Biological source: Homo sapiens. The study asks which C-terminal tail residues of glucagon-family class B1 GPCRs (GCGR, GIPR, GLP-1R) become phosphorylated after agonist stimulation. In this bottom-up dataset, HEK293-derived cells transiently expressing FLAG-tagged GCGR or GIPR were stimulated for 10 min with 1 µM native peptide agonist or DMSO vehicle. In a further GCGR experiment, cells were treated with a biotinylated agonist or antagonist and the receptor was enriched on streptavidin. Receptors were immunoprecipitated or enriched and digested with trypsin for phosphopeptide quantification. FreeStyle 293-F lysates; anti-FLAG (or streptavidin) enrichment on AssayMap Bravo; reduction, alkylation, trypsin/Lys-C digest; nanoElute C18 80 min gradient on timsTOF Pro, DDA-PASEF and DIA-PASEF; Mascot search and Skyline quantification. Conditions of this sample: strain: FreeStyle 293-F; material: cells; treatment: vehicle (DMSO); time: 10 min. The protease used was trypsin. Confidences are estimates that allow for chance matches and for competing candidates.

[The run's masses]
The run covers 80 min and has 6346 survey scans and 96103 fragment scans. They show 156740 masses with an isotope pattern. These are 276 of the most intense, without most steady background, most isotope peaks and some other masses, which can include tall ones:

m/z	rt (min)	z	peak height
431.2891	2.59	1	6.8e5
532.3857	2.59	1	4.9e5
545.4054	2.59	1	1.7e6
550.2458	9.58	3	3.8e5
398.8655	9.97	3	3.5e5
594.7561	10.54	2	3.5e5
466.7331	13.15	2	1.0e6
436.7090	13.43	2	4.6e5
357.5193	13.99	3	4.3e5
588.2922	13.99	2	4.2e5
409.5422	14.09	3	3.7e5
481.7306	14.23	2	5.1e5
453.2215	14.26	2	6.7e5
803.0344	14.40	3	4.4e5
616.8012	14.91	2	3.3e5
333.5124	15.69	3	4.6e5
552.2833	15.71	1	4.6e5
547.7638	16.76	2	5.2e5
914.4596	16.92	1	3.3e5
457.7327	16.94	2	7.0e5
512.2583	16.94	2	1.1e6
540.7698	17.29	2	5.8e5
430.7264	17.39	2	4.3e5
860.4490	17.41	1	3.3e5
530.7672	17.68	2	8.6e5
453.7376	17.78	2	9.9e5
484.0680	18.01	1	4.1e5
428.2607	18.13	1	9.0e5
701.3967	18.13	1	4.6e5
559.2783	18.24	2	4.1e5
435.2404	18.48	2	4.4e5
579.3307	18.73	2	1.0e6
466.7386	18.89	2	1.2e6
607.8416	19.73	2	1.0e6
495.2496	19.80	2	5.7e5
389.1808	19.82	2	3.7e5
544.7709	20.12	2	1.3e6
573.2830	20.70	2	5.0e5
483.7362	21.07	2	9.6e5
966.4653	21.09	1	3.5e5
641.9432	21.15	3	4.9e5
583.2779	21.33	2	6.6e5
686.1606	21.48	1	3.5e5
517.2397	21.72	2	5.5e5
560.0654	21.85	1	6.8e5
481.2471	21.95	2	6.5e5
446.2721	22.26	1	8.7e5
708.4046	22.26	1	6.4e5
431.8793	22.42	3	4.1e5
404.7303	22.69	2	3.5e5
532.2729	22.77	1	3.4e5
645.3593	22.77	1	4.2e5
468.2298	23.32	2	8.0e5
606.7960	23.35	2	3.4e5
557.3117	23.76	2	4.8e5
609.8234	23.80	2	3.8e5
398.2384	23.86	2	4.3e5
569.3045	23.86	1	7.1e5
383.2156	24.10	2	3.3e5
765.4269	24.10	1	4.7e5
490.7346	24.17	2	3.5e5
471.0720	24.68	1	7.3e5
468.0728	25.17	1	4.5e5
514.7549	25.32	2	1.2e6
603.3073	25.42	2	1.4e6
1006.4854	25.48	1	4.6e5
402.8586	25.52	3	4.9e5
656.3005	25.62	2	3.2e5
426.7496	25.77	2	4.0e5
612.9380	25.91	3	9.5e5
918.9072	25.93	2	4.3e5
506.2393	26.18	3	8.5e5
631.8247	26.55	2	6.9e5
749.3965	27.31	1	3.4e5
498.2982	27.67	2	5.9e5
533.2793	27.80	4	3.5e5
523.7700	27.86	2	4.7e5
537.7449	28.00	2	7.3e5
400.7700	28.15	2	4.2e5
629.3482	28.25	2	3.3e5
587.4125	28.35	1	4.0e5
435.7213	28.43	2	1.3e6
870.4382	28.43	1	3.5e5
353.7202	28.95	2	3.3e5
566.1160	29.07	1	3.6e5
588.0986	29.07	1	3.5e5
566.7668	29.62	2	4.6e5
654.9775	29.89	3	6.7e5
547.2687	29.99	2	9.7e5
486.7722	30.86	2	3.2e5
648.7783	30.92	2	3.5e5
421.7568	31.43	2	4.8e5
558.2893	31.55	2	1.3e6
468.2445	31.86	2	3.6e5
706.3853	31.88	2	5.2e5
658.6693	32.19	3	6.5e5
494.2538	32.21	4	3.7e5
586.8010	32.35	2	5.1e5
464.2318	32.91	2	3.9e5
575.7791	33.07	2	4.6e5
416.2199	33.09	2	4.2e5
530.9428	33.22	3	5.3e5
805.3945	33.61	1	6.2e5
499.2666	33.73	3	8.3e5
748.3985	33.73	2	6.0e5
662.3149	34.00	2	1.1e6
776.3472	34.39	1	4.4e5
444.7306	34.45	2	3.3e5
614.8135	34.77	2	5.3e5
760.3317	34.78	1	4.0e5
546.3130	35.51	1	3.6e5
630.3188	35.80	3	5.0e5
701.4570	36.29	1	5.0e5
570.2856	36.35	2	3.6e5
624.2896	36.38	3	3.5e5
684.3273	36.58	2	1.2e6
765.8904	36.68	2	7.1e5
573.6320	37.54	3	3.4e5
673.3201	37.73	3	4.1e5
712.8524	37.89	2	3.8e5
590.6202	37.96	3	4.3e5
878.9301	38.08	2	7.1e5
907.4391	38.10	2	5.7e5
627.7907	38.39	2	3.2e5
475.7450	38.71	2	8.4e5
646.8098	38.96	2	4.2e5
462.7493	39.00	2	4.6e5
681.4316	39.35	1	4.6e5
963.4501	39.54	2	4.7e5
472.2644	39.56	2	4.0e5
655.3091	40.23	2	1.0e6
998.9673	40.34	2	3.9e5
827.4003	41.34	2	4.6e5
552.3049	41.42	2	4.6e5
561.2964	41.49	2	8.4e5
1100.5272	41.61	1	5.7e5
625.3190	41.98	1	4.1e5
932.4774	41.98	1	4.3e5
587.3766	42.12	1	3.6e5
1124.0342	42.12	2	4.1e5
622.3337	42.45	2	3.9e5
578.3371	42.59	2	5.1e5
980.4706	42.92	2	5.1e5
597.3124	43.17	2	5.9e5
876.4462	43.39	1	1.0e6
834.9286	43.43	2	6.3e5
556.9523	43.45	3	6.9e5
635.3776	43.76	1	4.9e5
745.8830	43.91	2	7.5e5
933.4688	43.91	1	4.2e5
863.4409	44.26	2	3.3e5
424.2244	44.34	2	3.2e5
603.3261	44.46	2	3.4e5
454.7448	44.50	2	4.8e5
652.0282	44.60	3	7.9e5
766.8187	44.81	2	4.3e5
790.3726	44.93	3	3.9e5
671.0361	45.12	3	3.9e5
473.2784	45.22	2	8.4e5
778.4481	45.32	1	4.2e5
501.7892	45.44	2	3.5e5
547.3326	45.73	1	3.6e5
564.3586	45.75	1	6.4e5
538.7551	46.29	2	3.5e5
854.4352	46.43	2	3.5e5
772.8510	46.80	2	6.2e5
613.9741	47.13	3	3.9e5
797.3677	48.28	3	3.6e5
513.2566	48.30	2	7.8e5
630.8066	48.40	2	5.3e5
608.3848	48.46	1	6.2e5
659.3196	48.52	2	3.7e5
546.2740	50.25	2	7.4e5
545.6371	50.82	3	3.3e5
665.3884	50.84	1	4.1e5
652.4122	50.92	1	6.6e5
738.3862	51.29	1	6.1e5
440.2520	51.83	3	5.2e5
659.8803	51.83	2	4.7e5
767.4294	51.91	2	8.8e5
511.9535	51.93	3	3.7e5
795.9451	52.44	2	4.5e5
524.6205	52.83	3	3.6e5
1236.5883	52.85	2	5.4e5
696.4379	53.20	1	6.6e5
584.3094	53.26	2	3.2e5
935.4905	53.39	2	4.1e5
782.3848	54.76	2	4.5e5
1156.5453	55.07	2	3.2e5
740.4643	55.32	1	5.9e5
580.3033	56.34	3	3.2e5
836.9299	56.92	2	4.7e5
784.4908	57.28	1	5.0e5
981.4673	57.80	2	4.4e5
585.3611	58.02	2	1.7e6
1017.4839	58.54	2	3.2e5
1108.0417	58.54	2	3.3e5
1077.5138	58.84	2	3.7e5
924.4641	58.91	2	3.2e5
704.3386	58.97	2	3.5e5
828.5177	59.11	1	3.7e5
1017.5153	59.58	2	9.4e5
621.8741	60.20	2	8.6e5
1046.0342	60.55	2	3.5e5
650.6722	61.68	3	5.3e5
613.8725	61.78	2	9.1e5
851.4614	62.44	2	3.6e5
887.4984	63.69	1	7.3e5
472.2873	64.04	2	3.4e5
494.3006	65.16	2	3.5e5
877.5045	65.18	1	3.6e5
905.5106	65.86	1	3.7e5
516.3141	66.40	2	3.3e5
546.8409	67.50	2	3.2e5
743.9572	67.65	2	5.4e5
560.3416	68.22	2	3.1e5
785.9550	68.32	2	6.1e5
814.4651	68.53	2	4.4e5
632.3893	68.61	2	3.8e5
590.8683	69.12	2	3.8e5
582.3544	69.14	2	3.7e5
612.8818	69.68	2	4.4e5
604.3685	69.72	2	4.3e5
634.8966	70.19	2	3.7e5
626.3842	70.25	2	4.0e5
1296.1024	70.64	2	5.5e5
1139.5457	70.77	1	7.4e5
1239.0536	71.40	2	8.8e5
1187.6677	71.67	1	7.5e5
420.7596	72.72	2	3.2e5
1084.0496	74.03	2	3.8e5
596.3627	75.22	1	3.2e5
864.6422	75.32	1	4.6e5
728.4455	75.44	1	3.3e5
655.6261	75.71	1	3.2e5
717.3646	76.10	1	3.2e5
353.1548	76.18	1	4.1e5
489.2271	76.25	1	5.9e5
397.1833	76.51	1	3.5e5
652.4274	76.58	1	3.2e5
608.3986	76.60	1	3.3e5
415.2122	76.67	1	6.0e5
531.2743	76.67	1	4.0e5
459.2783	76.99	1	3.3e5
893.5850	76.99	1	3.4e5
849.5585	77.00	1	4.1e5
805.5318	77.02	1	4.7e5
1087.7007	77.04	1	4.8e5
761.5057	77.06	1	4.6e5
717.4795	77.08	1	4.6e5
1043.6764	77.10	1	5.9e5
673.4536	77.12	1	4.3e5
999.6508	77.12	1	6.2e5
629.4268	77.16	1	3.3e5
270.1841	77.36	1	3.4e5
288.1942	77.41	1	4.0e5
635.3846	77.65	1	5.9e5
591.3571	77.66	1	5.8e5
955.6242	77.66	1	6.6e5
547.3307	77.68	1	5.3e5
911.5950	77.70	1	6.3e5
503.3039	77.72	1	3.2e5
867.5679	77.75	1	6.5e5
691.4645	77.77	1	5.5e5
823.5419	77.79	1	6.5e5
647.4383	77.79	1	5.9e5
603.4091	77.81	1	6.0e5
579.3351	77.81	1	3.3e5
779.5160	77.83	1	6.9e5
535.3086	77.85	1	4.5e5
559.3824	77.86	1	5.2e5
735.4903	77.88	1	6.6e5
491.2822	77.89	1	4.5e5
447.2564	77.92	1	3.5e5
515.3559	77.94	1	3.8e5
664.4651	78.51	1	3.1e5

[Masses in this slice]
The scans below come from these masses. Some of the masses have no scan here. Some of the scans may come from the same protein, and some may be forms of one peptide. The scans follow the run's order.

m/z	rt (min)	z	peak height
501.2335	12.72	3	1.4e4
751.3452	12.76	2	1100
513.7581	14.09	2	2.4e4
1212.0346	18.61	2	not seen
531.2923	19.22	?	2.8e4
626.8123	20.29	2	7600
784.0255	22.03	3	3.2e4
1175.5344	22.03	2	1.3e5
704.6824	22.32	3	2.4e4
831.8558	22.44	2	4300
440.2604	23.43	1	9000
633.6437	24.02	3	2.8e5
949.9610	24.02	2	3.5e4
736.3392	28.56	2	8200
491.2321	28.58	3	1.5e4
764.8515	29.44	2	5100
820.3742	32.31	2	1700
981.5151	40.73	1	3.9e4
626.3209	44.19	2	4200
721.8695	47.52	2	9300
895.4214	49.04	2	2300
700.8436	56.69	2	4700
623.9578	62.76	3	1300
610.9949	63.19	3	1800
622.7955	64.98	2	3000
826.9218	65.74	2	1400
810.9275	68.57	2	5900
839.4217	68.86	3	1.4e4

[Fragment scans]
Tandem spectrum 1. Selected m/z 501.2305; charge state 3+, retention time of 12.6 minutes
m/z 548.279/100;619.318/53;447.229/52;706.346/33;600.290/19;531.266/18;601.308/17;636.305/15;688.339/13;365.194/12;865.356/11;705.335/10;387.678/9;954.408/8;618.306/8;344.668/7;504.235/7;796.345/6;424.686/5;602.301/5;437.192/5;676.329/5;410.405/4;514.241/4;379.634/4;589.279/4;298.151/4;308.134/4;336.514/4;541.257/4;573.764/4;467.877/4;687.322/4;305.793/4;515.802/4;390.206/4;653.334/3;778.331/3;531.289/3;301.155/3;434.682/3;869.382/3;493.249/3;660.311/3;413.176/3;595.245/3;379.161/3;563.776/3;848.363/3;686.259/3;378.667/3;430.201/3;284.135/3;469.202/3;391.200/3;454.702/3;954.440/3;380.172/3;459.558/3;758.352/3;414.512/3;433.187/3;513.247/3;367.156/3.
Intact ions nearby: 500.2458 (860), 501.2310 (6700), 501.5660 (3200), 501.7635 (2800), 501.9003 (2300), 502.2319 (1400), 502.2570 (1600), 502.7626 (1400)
Candidates:
1) LHGGPSSC[Carbamidomethyl]SATGTNR (99%)
Interpreted peaks:
- y6-H2O^2, 301.155
- y7-H2O^2, 344.668
- b4, 365.194
- y3, 390.206
- y8-H2O^2, 424.686
- y4-NH3, 430.201
- b9-H2O^2, 433.187
- y4, 447.229
- b6-H2O, 531.266
- y5, 548.279
- y6-H2O, 601.308
- b7-H2O, 618.306
- y6, 619.318
- b7, 636.305
- y7-H2O, 688.339
- y7, 706.346
- b8-H2O, 778.331
- b8, 796.345
- y8-H2O, 848.363
- b9-H2O, 865.356
- b10, 954.408

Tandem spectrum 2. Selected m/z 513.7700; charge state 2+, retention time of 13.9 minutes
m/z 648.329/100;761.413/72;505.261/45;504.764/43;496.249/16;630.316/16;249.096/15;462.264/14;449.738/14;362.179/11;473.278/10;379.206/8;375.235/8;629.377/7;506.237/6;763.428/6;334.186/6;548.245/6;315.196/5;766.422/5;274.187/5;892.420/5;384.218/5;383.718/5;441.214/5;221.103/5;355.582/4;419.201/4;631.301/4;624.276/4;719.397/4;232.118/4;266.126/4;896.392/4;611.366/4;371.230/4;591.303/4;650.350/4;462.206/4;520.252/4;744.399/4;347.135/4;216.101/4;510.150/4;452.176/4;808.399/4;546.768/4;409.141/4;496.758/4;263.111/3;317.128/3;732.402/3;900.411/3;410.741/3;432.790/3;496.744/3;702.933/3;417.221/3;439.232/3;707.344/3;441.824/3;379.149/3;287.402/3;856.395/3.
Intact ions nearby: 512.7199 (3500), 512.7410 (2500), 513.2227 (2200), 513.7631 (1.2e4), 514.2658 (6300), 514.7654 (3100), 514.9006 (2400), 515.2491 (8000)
Candidates:
1) QHLGESTVR (99%)
Interpreted peaks:
- b2-NH3, 249.096
- b2, 266.126
- y2, 274.187
- b3-NH3, 362.179
- y3, 375.235
- b3, 379.206
- b4-NH3, 419.201
- y8^2, 449.738
- y4, 462.264
- p-H2O^2, 504.764
- p-NH3^2, 505.261
- b5-NH3, 548.245
- y5, 591.303
- y6-H2O, 630.316
- y6-NH3, 631.301
- y6, 648.329
- y7, 761.413

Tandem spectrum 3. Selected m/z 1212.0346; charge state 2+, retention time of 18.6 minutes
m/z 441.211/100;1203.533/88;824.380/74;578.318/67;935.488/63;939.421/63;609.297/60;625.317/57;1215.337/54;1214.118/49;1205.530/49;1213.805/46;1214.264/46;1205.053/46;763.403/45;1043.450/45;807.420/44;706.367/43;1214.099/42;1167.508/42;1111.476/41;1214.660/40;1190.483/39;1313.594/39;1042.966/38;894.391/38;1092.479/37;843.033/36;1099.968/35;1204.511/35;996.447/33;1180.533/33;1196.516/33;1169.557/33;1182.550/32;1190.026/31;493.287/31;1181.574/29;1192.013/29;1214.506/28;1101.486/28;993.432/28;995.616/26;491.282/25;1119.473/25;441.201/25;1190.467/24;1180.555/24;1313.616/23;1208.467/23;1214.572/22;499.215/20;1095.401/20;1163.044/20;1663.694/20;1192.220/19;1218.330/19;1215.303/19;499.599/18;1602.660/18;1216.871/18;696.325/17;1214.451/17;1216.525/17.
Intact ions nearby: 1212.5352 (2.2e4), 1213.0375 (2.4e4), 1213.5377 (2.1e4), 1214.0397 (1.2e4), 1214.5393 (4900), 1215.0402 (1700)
Candidates:
1) [Carbamidomethyl]-APNTPASGANGDGSM[Oxidation]SQTQSGSTVK (75%)
Interpreted peaks:
- b4, 441.211
- y5, 491.282
- y6, 578.318
- b6, 609.297
- b7, 696.325
- y7, 706.367
- y8, 807.420
- b9, 824.380
- y9, 935.488
- b12-H2O, 1092.479
- b13, 1167.508
- y11, 1169.557
- p-NH3^2, 1203.533
- y13, 1313.594

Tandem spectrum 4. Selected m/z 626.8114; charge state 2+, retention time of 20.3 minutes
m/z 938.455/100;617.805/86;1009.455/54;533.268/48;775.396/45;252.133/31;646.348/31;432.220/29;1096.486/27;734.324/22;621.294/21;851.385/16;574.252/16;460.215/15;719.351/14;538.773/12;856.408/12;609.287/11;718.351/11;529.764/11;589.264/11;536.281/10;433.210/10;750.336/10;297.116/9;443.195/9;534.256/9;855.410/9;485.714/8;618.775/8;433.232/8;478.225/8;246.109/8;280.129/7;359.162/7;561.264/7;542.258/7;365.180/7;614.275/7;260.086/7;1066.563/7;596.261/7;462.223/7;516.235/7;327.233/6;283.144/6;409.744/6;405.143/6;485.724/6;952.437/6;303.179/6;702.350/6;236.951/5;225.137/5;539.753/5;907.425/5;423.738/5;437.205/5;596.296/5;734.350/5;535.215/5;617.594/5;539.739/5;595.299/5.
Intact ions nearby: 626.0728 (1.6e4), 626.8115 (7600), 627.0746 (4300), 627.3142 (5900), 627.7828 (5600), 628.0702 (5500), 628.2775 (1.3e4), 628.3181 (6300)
Candidates:
1) [Carbamidomethyl]-EKYEITEQR (50%)
2) E[Carbamidomethyl]KYEITEQR (30%)
3) EK[Carbamidomethyl]YEITEQR (5%)
Too few site-determining ions to place the modification firmly.
Interpreted peaks, taking the likeliest candidate:
- y2, 303.179
- y3, 432.220
- b3-H2O, 460.215
- b3, 478.225
- y4-NH3, 516.235
- y4, 533.268
- b8^2, 539.753
- b4-H2O, 589.264
- p-H2O^2, 617.805
- y5, 646.348
- b5-H2O, 702.350
- y6, 775.396
- y7, 938.455
- y8, 1066.563

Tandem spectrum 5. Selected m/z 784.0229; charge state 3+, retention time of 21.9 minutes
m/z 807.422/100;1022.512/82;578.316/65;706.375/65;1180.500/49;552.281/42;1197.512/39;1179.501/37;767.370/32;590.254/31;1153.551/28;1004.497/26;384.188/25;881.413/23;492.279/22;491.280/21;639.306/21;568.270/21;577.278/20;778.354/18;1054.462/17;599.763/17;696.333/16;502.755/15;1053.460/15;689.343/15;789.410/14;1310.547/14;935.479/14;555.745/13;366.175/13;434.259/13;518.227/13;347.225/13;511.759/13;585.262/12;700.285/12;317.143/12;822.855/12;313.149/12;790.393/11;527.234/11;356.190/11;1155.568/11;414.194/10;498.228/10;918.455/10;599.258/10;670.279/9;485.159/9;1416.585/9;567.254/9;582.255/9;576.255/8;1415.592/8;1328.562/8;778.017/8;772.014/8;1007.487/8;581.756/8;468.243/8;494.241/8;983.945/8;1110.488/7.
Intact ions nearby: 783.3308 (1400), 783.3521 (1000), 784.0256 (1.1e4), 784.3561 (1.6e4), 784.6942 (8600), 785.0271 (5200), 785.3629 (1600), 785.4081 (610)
Candidates:
1) APNTPASGANGDGSMSQTQSGSTVK (98%)
Interpreted peaks:
- internal PNT, 313.149
- y3, 347.225
- b4-H2O, 366.175
- b4, 384.188
- y4, 434.259
- y9^2, 468.243
- y5, 491.280
- internal PASGAN, 498.228
- y10-H2O^2, 502.755
- y10^2, 511.759
- b6, 552.281
- y11-H2O^2, 568.270
- y11^2, 577.278
- y6, 578.316
- b7, 639.306
- y7-NH3, 689.343
- b8, 696.333
- y7, 706.375
- b9, 767.370
- p-H2O^3, 778.017
- p-NH3^3, 778.354
- y8-H2O, 789.410
- y8-NH3, 790.393
- y8, 807.422
- b10, 881.413
- y9-NH3, 918.455
- y9, 935.479
- y21^2, 983.945
- y10-H2O, 1004.497
- y10, 1022.512
- b12, 1053.460
- b12 13C, 1054.462
- b13, 1110.488
- y11, 1153.551
- b14-H2O, 1179.501
- b14-NH3, 1180.500
- b14, 1197.512
- b15-H2O, 1310.547
- b15, 1328.562
- b16, 1415.592
- b16 13C, 1416.585

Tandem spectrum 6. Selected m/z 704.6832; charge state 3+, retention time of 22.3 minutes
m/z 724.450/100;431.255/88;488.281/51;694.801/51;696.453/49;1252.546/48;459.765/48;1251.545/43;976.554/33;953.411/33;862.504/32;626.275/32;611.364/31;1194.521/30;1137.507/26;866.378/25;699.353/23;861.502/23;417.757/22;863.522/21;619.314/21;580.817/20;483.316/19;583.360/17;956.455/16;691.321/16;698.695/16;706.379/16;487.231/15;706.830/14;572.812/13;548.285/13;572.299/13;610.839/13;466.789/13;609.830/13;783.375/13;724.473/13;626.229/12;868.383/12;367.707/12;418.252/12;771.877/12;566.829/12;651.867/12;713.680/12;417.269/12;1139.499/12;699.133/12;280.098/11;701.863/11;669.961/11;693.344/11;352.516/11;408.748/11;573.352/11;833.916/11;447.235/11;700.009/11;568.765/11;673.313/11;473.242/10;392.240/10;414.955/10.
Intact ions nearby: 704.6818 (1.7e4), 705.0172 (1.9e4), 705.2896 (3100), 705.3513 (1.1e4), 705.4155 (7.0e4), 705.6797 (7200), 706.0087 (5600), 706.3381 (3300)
Compared with scan 1, the neutral mass is about 610.36 Da heavier. The peaks in common include scan 1's y4, y5 and y6.
Candidates:
1) [Carbamidomethyl]-RVLGQLHGGPSSC[Carbamidomethyl]SATGTNR (65%)
Interpreted peaks:
- b7^2, 431.255
- y4, 447.235
- b8^2, 459.765
- b9^2, 488.281
- y5, 548.285
- b5, 611.364
- y6, 619.314
- y13^2, 626.275
- y14^2, 694.801
- a6, 696.453
- b6, 724.450
- b7, 861.502
- y8, 866.378
- y9, 953.411
- y11, 1137.507
- y12, 1194.521
- y13, 1251.545
- y13 13C, 1252.546

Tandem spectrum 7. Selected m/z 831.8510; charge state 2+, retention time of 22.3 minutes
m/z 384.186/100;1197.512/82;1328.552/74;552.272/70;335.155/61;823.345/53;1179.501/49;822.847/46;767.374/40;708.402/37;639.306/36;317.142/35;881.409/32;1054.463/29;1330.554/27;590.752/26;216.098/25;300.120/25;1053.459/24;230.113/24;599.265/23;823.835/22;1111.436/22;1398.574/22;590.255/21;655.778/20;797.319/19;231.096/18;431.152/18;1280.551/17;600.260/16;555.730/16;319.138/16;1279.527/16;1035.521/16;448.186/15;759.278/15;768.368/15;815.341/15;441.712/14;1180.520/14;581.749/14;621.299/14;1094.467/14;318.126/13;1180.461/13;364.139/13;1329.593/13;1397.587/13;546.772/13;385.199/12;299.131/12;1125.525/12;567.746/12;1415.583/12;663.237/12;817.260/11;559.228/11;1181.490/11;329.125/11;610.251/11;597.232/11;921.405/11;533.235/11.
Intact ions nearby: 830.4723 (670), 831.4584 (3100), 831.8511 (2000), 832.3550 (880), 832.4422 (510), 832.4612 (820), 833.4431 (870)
Against scan 5, this peptide measures about 687.36 Da lighter. The peaks in common include scan 5's b6, b7, b9, b10, b12, b14, b15 and b16. Shifted by that mass: scan 5's y10 to 335.155 (y3 here).
Candidates:
1) APNTPASGANGDGSMSQT (99%)
Interpreted peaks:
- internal NT, 216.098
- y2-H2O, 230.113
- y2-NH3, 231.096
- y3-H2O, 317.142
- y3-NH3, 318.126
- y3, 335.155
- b4, 384.186
- y4-H2O, 448.186
- b6, 552.272
- y6, 610.251
- b7-H2O, 621.299
- b7, 639.306
- b9, 767.374
- p-H2O^2, 822.847
- p-NH3^2, 823.345
- b10, 881.409
- b11-NH3, 921.405
- b12, 1053.459
- b12 13C, 1054.463
- y12, 1111.436
- b14-H2O, 1179.501
- b14, 1197.512
- y14, 1279.527
- b15, 1328.552
- b16-H2O, 1397.587
- b16-NH3, 1398.574
- b16, 1415.583

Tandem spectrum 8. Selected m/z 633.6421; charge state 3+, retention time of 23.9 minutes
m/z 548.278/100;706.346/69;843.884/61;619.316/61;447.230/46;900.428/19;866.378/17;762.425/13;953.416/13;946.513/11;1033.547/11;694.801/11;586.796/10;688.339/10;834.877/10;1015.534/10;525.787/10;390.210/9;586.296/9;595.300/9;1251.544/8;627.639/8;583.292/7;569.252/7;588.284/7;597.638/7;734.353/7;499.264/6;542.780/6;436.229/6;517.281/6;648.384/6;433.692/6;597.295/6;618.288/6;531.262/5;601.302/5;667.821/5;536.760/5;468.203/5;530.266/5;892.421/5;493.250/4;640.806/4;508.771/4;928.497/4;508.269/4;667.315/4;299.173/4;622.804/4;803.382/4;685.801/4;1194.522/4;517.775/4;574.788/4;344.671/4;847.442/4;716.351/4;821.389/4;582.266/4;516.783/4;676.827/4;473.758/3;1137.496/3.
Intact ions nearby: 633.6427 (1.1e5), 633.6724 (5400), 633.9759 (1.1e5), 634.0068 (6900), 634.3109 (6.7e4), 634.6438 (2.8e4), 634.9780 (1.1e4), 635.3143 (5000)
Against scan 1, this peptide measures about 397.23 Da heavier. The peaks in common include scan 1's y3, y4, y5, y6 and y7. Moved by the same mass: scan 1's b4 to 762.425 (b8 here), b7 to 1033.547 (b11 here).
Candidates:
1) VLGQLHGGPSSC[Carbamidomethyl]SATGTNR (99%)
Interpreted peaks:
- internal LGQ, 299.173
- y7-H2O^2, 344.671
- y3, 390.210
- y8^2, 433.692
- internal GQLH, 436.229
- y4, 447.230
- y9-H2O^2, 468.203
- b10^2, 473.758
- b11-H2O^2, 508.269
- b11-H2O^2 13C, 508.771
- b11^2, 517.281
- y5-H2O, 530.266
- y5, 548.278
- y11^2, 569.252
- b12-H2O^2, 588.284
- b12^2, 597.295
- y6-H2O, 601.302
- y6, 619.316
- p-H2O^3, 627.639
- b13^2, 640.806
- b6, 648.384
- b14-H2O^2, 667.315
- b14-NH3^2, 667.821
- y14-H2O^2, 685.801
- y7-H2O, 688.339
- y14^2, 694.801
- y7, 706.346
- b8, 762.425
- y17-H2O^2, 834.877
- y17^2, 843.884
- y8, 866.378
- y18^2, 900.428
- b10-H2O, 928.497
- b10, 946.513
- y9, 953.416
- b11-H2O, 1015.534
- b11, 1033.547
- y11, 1137.496
- y12, 1194.522
- y13, 1251.544

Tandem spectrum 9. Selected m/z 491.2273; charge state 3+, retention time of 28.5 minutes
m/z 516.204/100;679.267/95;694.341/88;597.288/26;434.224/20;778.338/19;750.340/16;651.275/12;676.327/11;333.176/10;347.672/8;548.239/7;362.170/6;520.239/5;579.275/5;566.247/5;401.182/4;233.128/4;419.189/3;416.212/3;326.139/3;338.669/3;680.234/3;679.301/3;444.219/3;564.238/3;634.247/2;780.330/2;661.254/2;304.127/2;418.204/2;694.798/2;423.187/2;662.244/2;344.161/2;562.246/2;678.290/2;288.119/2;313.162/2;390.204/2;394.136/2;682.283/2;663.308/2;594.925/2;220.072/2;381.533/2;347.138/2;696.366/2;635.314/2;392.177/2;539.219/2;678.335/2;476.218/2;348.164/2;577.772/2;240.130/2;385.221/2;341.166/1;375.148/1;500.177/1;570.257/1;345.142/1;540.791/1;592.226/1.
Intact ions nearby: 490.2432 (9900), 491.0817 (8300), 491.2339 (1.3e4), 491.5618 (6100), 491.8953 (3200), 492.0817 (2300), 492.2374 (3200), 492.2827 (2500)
Candidates:
1) DREDYVPYTGEK (99%)
Interpreted peaks:
- internal TGE, 288.119
- y3, 333.176
- y6-H2O^2, 338.669
- internal PYT-H2O, 344.161
- y6^2, 347.672
- internal PYT, 362.170
- b3, 401.182
- y4-H2O, 416.212
- internal PYTG, 419.189
- y4, 434.224
- b4, 516.204
- internal REDY, 564.238
- b9^2, 570.257
- y5-H2O, 579.275
- y5, 597.288
- a5, 651.275
- b5-H2O, 661.254
- b5-NH3, 662.244
- y6-H2O, 676.327
- b5, 679.267
- y6, 694.341
- a6, 750.340
- b6, 778.338

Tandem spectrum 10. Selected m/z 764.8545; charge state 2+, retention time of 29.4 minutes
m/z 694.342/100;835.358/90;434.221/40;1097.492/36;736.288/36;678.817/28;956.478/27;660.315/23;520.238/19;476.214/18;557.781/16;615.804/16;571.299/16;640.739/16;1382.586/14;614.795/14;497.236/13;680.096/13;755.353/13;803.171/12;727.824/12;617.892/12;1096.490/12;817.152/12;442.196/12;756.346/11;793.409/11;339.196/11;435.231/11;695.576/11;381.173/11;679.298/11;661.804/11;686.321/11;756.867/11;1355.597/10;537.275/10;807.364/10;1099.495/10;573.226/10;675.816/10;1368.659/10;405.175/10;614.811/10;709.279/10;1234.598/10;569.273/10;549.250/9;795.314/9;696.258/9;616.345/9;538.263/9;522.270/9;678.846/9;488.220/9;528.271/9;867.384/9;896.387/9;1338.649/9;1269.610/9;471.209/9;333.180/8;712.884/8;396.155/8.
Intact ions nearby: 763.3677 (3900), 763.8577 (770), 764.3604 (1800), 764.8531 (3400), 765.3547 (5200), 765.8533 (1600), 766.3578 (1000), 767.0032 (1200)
Candidates:
1) [Carbamidomethyl]-DREDYVPYTGEK (45%)
2) D[Carbamidomethyl]REDYVPYTGEK (20%)
3) DRE[Carbamidomethyl]DYVPYTGEK (5%)
Too few site-determining ions to place the modification firmly.
Interpreted peaks, taking the likeliest candidate:
- y3, 333.180
- y4, 434.221
- b4, 573.226
- y11^2, 678.817
- y6, 694.342
- b5, 736.288
- p-NH3^2, 756.346
- y7, 793.409
- a6, 807.364
- b6, 835.358
- y8, 956.478
- y11-H2O, 1338.649
- b11, 1382.586

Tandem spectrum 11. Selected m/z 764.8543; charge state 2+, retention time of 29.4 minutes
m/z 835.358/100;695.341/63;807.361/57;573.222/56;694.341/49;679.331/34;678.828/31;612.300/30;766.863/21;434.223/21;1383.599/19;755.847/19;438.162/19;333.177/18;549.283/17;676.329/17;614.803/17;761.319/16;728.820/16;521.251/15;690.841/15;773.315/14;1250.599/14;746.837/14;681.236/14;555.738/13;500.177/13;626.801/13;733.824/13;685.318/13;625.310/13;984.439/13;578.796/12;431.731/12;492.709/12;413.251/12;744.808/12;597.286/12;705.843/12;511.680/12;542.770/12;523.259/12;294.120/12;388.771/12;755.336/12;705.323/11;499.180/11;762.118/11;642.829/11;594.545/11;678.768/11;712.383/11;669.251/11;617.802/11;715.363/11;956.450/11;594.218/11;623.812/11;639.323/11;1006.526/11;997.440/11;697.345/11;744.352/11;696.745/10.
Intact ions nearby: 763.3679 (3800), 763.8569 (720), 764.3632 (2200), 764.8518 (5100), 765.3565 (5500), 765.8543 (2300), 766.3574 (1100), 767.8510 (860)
Relative to scan 9, this peptide measures about 57.03 Da heavier. Shared peaks include scan 9's y3, y4, y5 and y6. Moved by the same mass: scan 9's b6 to 835.358.
Candidates:
1) [Carbamidomethyl]-DREDYVPYTGEK (75%)
2) D[Carbamidomethyl]REDYVPYTGEK (10%)
Too few site-determining ions to place the modification firmly.
Interpreted peaks, taking the likeliest candidate:
- y3, 333.177
- y4, 434.223
- internal YVPY, 523.259
- b4, 573.222
- y5, 597.286
- y6-H2O, 676.329
- y11^2, 678.828
- y11^2 13C, 679.331
- y6, 694.341
- p-H2O^2, 755.847
- a6, 807.361
- b6, 835.358

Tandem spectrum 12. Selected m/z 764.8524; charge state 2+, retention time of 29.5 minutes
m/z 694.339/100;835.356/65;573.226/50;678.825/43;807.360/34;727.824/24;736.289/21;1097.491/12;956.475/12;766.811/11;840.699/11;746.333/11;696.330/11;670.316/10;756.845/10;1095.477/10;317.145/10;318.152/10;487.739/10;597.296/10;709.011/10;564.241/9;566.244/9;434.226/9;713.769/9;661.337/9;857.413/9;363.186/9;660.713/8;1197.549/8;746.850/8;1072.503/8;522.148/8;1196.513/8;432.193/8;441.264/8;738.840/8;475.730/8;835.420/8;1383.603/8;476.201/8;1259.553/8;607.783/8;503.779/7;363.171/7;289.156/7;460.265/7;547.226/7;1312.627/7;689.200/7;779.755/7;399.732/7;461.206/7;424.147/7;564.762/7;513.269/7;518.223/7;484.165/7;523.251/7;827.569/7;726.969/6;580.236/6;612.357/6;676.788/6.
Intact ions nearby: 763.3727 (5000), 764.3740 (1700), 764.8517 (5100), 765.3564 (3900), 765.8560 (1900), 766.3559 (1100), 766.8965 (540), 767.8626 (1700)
Against scan 9, the neutral mass is about 57.03 Da heavier. Shared peaks include that scan's y4, y5 and y6. Moved by the same mass: scan 9's b4 to 573.226, b5 to 736.289, b6 to 835.356.
Candidates:
1) [Carbamidomethyl]-DREDYVPYTGEK (50%)
2) D[Carbamidomethyl]REDYVPYTGEK (20%)
Too few site-determining ions to place the modification firmly.
Interpreted peaks, taking the likeliest candidate:
- y4, 434.226
- internal YVPY, 523.251
- internal REDY, 564.241
- b4, 573.226
- y5, 597.296
- y11-NH3^2, 670.316
- y11^2, 678.825
- y6, 694.339
- b5, 736.289
- a6, 807.360
- b6, 835.356
- y8, 956.475
- b8, 1095.477
- b9, 1196.513

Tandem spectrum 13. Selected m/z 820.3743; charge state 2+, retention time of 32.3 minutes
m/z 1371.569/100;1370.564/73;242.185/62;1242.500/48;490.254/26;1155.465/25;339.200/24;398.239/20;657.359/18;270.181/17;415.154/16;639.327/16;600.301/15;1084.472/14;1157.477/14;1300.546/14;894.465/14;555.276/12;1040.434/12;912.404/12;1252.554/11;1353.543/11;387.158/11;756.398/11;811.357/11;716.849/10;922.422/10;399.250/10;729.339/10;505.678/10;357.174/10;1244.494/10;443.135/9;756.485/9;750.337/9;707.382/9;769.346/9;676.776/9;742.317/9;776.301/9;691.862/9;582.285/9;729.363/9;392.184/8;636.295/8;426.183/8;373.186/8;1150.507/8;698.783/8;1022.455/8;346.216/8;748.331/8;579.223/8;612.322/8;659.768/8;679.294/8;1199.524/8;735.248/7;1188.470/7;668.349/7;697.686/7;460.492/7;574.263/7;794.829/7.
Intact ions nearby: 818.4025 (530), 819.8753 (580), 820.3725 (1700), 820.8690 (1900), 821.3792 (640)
Candidates:
1) [Carbamidomethyl]-VLQSDEYEEVEDK (85%)
Interpreted peaks:
- a2, 242.185
- b2, 270.181
- b3, 398.239
- y4, 490.254
- b5-H2O, 582.285
- b5, 600.301
- y11-H2O^2, 676.776
- b6, 729.339
- y12^2, 742.317
- y6, 748.331
- p-H2O^2, 811.357
- y8, 1040.434
- b9, 1150.507
- y9, 1155.465
- y10, 1242.500
- y11-NH3, 1353.543
- y11, 1370.564
- y11 13C, 1371.569

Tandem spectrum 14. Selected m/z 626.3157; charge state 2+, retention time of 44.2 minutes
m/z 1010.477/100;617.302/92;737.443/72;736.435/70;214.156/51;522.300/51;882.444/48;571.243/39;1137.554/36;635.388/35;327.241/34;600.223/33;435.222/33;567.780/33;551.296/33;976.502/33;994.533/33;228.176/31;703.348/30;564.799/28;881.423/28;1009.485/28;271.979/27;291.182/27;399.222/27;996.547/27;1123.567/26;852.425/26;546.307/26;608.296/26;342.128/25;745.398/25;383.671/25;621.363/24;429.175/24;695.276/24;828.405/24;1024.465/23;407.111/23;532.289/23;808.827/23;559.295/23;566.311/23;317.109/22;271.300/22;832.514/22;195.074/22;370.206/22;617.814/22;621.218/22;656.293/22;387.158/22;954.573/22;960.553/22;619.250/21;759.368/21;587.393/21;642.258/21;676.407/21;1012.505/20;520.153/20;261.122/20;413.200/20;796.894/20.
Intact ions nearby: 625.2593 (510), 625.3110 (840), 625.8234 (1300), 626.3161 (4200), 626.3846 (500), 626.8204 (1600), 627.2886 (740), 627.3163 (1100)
Candidates:
1) QEEETLSFIR (99%)
Interpreted peaks:
- b3, 387.158
- y4, 522.300
- b5-NH3, 600.223
- p-H2O^2, 617.302
- y5, 635.388
- y6, 736.435
- y8-H2O, 976.502
- y8, 994.533
- y9, 1123.567

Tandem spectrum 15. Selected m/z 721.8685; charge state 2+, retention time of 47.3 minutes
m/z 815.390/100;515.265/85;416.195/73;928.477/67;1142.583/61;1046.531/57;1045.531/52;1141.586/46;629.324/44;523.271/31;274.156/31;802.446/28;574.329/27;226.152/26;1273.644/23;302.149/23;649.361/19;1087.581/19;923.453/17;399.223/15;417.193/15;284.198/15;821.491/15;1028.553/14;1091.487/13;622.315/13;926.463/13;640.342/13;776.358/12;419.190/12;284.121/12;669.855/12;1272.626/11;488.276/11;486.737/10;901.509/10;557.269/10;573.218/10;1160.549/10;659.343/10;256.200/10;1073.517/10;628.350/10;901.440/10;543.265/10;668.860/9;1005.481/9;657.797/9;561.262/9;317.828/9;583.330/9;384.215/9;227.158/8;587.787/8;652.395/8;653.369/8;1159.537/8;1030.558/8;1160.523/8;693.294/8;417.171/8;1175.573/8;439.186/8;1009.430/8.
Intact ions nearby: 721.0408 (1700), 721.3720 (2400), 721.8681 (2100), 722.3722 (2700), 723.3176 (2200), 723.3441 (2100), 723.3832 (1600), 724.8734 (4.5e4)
Candidates:
1) [Carbamidomethyl]-IMNVIGEPIDER (85%)
Interpreted peaks:
- a2, 274.156
- b2, 302.149
- internal VIGE, 399.223
- b3, 416.195
- y3, 419.190
- b4, 515.265
- b5, 628.350
- y5, 629.324
- y7, 815.390
- y8, 928.477
- y10, 1141.586
- y10 13C, 1142.583
- y11, 1272.626

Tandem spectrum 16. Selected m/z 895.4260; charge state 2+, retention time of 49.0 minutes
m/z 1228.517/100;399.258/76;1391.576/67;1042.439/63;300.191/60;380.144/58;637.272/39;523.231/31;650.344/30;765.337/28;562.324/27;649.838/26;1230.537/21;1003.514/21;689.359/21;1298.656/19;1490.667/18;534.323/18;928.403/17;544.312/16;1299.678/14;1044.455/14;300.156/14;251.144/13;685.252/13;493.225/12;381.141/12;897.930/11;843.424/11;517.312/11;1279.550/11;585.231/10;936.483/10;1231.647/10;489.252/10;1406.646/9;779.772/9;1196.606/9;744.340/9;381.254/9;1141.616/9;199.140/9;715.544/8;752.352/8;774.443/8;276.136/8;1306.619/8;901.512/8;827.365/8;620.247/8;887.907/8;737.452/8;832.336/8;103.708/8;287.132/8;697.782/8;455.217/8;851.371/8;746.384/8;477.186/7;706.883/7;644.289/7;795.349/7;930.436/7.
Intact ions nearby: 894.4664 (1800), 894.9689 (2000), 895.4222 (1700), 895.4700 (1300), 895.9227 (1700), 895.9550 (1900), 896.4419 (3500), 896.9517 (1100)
Candidates:
1) SIVVYWNYQNSTC[Carbamidomethyl]R (99%)
Interpreted peaks:
- b3, 300.191
- b4-H2O, 381.254
- b4, 399.258
- y4, 523.231
- b5-H2O, 544.312
- b5, 562.324
- y5-NH3, 620.247
- y5, 637.272
- y6, 765.337
- y12^2, 795.349
- y7, 928.403
- y8, 1042.439
- y9, 1228.517
- y10, 1391.576
- y11, 1490.667

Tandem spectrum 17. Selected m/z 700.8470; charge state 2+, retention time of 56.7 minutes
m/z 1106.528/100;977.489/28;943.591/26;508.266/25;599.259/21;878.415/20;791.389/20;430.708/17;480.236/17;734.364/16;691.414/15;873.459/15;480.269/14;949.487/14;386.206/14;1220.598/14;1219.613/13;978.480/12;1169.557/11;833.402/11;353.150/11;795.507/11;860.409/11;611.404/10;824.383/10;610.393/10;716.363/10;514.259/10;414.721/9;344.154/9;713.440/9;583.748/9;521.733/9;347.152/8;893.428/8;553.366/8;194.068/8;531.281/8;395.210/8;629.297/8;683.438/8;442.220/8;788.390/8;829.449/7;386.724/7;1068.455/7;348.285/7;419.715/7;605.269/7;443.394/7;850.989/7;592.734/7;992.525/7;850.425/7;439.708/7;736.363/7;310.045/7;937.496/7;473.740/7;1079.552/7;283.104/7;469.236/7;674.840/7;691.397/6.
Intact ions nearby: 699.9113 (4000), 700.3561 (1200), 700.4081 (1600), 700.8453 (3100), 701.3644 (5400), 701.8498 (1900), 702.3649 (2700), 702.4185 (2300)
Candidates:
1) RFGFPEGSVELY (99%)
Interpreted peaks:
- b8-H2O^2, 430.708
- b8^2, 439.708
- b9-H2O^2, 480.236
- b4, 508.266
- b6-H2O, 716.363
- b6, 734.364
- b7, 791.389
- a8, 850.425
- b8-H2O, 860.409
- b8, 878.415
- y8, 893.428
- a9, 949.487
- b9, 977.489
- b10, 1106.528
- b11, 1219.613

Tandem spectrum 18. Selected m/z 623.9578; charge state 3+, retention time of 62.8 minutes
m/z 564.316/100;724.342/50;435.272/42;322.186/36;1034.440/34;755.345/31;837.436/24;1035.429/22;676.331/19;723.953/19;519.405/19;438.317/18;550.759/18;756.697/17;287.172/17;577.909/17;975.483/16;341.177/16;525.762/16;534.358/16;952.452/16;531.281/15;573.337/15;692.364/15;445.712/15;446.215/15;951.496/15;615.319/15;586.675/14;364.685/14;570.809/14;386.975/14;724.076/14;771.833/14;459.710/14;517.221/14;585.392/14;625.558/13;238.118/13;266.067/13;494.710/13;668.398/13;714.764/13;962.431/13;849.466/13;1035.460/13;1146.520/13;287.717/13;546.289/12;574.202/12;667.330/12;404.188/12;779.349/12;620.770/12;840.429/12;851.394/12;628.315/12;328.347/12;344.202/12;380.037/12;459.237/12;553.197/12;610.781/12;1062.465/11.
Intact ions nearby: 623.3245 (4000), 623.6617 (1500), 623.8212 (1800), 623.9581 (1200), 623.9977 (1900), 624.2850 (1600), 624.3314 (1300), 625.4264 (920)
Candidates:
1) GDIHGQFYDLC[Carbamidomethyl]ELFR (99%)
Interpreted peaks:
- y2, 322.186
- y3, 435.272
- b8^2, 459.710
- b9^2, 517.221
- y4, 564.316
- y5, 724.342
- b7, 755.345
- y6, 837.436
- y7, 952.452
- b10, 1146.520

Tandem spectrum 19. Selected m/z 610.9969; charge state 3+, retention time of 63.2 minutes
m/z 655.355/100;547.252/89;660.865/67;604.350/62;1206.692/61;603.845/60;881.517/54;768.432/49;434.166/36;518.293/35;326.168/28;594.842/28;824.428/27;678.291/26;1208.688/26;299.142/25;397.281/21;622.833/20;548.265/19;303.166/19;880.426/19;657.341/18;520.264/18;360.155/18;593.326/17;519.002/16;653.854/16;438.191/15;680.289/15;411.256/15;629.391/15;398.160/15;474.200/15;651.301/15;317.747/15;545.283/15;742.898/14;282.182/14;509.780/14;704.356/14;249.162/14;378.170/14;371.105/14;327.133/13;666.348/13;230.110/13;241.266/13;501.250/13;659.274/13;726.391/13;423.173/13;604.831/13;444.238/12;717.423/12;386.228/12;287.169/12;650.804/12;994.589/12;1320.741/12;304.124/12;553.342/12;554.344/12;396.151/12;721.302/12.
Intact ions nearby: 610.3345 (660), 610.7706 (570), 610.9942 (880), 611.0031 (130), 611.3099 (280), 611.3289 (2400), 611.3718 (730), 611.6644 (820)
Candidates:
1) ALYYNPDLLLHTLER (99%)
Interpreted peaks:
- internal PDL, 326.168
- y4, 518.293
- y10-H2O^2, 594.842
- y10^2, 603.845
- y10^2 13C, 604.350
- y5, 655.355
- b11^2, 657.341
- y11^2, 660.865
- y6, 768.432
- y7, 881.517
- y8, 994.589
- y10, 1206.692
- y11, 1320.741

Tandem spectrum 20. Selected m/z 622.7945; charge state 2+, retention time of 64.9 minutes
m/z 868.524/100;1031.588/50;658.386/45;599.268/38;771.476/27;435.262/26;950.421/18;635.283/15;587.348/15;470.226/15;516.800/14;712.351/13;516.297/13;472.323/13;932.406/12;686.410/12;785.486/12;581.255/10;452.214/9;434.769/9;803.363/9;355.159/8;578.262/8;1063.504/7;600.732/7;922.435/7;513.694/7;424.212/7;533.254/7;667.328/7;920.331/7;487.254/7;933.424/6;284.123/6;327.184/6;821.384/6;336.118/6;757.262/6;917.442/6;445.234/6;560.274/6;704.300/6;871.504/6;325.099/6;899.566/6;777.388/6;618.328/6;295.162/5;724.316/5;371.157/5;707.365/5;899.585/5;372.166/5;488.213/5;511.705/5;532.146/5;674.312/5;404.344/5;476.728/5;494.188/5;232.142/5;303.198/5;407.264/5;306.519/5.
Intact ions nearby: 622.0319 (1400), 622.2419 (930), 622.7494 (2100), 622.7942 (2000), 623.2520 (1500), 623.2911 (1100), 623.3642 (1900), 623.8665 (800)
Against scan 17, this peptide measures about 156.11 Da lighter. Moved by the same mass: that scan's b6 to 578.262 (b5 here), b7 to 635.283 (b6 here), b9 to 821.384 (b8 here), b10 to 950.421 (b9 here), b11 to 1063.504 (b10 here).
Candidates:
1) FGFPEGSVELY (75%)
Interpreted peaks:
- y2, 295.162
- y3, 424.212
- b5, 578.262
- b6, 635.283
- y6, 667.328
- b7-H2O, 704.300
- b8-H2O, 803.363
- b8, 821.384
- a9, 922.435
- b9-H2O, 932.406
- b9, 950.421
- b10, 1063.504

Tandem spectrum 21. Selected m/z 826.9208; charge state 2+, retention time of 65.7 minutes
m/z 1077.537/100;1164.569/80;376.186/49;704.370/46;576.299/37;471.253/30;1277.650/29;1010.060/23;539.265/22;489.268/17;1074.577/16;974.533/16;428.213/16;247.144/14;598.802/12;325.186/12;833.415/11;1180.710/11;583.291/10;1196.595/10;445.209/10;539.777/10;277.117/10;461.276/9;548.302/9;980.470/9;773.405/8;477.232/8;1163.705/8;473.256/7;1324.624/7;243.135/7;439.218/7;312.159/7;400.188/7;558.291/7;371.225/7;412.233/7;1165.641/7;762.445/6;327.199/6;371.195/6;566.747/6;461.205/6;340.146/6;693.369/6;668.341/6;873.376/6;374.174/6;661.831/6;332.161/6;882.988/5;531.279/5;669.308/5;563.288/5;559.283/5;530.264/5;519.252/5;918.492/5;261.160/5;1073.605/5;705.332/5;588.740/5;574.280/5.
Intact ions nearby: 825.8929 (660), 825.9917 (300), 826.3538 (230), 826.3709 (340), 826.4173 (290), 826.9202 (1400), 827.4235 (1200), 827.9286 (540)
Candidates:
1) VFEISPFEPW[Dioxidation]ITR (85%)
Interpreted peaks:
- internal EI, 243.135
- b2, 247.144
- internal FE, 277.117
- internal W[Dioxidation]I, 332.161
- b3, 376.186
- internal SPFE, 461.205
- a4, 461.276
- b4-H2O, 471.253
- internal FEIS, 477.232
- b4, 489.268
- y8-H2O^2, 530.264
- y8^2, 539.265
- b5-H2O, 558.291
- y9-NH3^2, 574.280
- b5, 576.299
- y5, 704.370
- y6, 833.415
- y7, 980.470
- y8, 1077.537
- y9, 1164.569
- y10, 1277.650

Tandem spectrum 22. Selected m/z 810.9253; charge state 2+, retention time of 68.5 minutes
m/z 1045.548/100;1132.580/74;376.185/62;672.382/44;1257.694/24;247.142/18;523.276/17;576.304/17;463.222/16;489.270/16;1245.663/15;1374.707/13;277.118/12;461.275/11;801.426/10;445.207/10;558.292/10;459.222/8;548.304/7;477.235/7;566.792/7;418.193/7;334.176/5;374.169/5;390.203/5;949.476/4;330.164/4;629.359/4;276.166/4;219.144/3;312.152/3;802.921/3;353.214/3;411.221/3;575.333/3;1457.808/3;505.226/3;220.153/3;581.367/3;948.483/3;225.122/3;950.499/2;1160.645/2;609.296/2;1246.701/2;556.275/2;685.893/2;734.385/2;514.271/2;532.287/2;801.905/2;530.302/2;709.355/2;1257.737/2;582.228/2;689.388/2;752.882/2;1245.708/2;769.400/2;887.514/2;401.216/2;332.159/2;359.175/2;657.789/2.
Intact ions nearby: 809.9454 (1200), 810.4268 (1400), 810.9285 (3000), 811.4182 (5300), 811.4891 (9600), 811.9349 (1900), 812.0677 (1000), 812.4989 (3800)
Compared with scan 21, the neutral mass is about 31.99 Da lighter. The peaks in common include scan 21's b2, b3, b4 and b5. Shifted by that mass, divided by the ion's charge: that scan's y5 to 672.382, y6 to 801.426, y7 to 948.483, y8 to 1045.548, y8^2 to 523.276.
Candidates:
1) VFEISPFEPWITR (99%)
Interpreted peaks:
- b2, 247.142
- y2, 276.166
- internal FE, 277.118
- internal EIS, 330.164
- internal SPF, 332.159
- internal PFE, 374.169
- b3, 376.185
- internal FEI, 390.203
- y6^2, 401.216
- a4, 461.275
- internal FEIS, 477.235
- b4, 489.270
- y8-H2O^2, 514.271
- y8^2, 523.276
- a5, 548.304
- b5-H2O, 558.292
- y9^2, 566.792
- y4, 575.333
- b5, 576.304
- y5, 672.382
- y12-NH3^2, 752.882
- y6, 801.426
- y7, 948.483
- b8, 949.476
- y8, 1045.548
- y9, 1132.580
- y10, 1245.663
- y11, 1374.707

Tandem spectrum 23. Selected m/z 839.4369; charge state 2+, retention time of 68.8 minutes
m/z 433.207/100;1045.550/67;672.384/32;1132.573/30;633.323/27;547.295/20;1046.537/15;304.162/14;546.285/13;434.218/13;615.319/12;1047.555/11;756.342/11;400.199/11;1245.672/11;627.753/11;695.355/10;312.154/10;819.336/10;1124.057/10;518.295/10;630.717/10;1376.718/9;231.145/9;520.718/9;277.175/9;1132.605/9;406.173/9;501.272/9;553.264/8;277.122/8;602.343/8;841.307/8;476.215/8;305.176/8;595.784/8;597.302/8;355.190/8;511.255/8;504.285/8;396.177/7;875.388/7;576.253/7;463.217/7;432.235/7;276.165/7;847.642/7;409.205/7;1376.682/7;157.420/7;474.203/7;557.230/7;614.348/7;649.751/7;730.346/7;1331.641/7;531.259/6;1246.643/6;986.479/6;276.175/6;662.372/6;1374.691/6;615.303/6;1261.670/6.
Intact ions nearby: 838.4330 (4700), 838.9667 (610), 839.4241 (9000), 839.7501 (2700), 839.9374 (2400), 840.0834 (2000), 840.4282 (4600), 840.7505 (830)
Against scan 22, the neutral mass is about 57.02 Da heavier. The peaks in common include scan 22's y2, y5, y8, y9, y10 and y11. Shifted by that mass: that scan's b2 to 304.162, b3 to 433.207, b4 to 546.285, b5 to 633.323.
Candidates:
1) [Carbamidomethyl]-VFEISPFEPWITR (70%)
Interpreted peaks:
- y2, 276.165
- a2, 276.175
- b2, 304.162
- b3, 433.207
- a4, 518.295
- b4, 546.285
- b5-H2O, 615.319
- b5, 633.323
- y5, 672.384
- y8, 1045.550
- y9, 1132.573
- y10, 1245.672
- y11, 1374.691

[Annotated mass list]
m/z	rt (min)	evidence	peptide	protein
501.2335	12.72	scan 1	LHGGPSSC[Carbamidomethyl]SATGTNR	Protease 1 (P15636) of Achromobacter lyticus, a contaminant
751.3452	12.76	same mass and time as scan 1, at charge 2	LHGGPSSC[Carbamidomethyl]SATGTNR	Protease 1 (P15636) of Achromobacter lyticus, a contaminant
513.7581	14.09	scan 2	QHLGESTVR	ATP5F1B
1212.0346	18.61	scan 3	[Carbamidomethyl]-APNTPASGANGDGSM[Oxidation]SQTQSGSTVK (uncertain)	Protease 1 (P15636) of Achromobacter lyticus, a contaminant, if the peptide is right
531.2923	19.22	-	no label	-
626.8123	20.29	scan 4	[Carbamidomethyl]-EKYEITEQR (site uncertain)	RPL6
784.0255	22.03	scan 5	APNTPASGANGDGSMSQTQSGSTVK	Protease 1 (P15636) of Achromobacter lyticus, a contaminant
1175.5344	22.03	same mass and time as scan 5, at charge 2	APNTPASGANGDGSMSQTQSGSTVK	Protease 1 (P15636) of Achromobacter lyticus, a contaminant
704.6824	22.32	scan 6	[Carbamidomethyl]-RVLGQLHGGPSSC[Carbamidomethyl]SATGTNR (uncertain)	Protease 1 (P15636) of Achromobacter lyticus, a contaminant, if the peptide is right
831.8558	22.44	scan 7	APNTPASGANGDGSMSQT	Protease 1 (P15636) of Achromobacter lyticus, a contaminant
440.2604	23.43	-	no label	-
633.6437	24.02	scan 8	VLGQLHGGPSSC[Carbamidomethyl]SATGTNR	Protease 1 (P15636) of Achromobacter lyticus, a contaminant
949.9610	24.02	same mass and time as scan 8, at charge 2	VLGQLHGGPSSC[Carbamidomethyl]SATGTNR	Protease 1 (P15636) of Achromobacter lyticus, a contaminant
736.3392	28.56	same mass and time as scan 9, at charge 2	DREDYVPYTGEK	TMOD3
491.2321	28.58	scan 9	DREDYVPYTGEK	TMOD3
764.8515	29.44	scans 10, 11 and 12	[Carbamidomethyl]-DREDYVPYTGEK (site uncertain)	TMOD3
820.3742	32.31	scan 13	[Carbamidomethyl]-VLQSDEYEEVEDK	IPO8
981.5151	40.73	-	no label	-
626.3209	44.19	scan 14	QEEETLSFIR	EXOC7
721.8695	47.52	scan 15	[Carbamidomethyl]-IMNVIGEPIDER	ATP5F1B
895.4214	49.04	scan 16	SIVVYWNYQNSTC[Carbamidomethyl]R	Protease 1 (P15636) of Achromobacter lyticus, a contaminant
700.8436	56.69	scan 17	RFGFPEGSVELY	RPS3
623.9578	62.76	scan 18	GDIHGQFYDLC[Carbamidomethyl]ELFR	PPP6C
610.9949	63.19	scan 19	ALYYNPDLLLHTLER	IPO8
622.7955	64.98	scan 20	FGFPEGSVELY (uncertain)	RPS3, if the peptide is right
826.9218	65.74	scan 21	VFEISPFEPW[Dioxidation]ITR	NDUFA9
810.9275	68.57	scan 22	VFEISPFEPWITR	NDUFA9
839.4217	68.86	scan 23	[Carbamidomethyl]-VFEISPFEPWITR (uncertain)	NDUFA9, if the peptide is right

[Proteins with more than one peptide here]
- Scans 1, 5, 7, 8 and 16: 5 peptides of Protease 1 (P15636, Achromobacter lyticus), a common contaminant. These scans cover residues 273-311 and 410-428 of its 653 residues. Scans 3 and 6 may belong here too.
- Scans 2 and 15: 2 peptides of ATP synthase F(1) complex subunit beta, mitochondrial (ATP5F1B, P06576). These scans cover residues 101-109 and 144-155 of its 529 residues.
- Scans 13 and 19: 2 peptides of Importin-8 (IPO8, O15397). These scans cover residues 592-604 and 789-803 of its 1037 residues.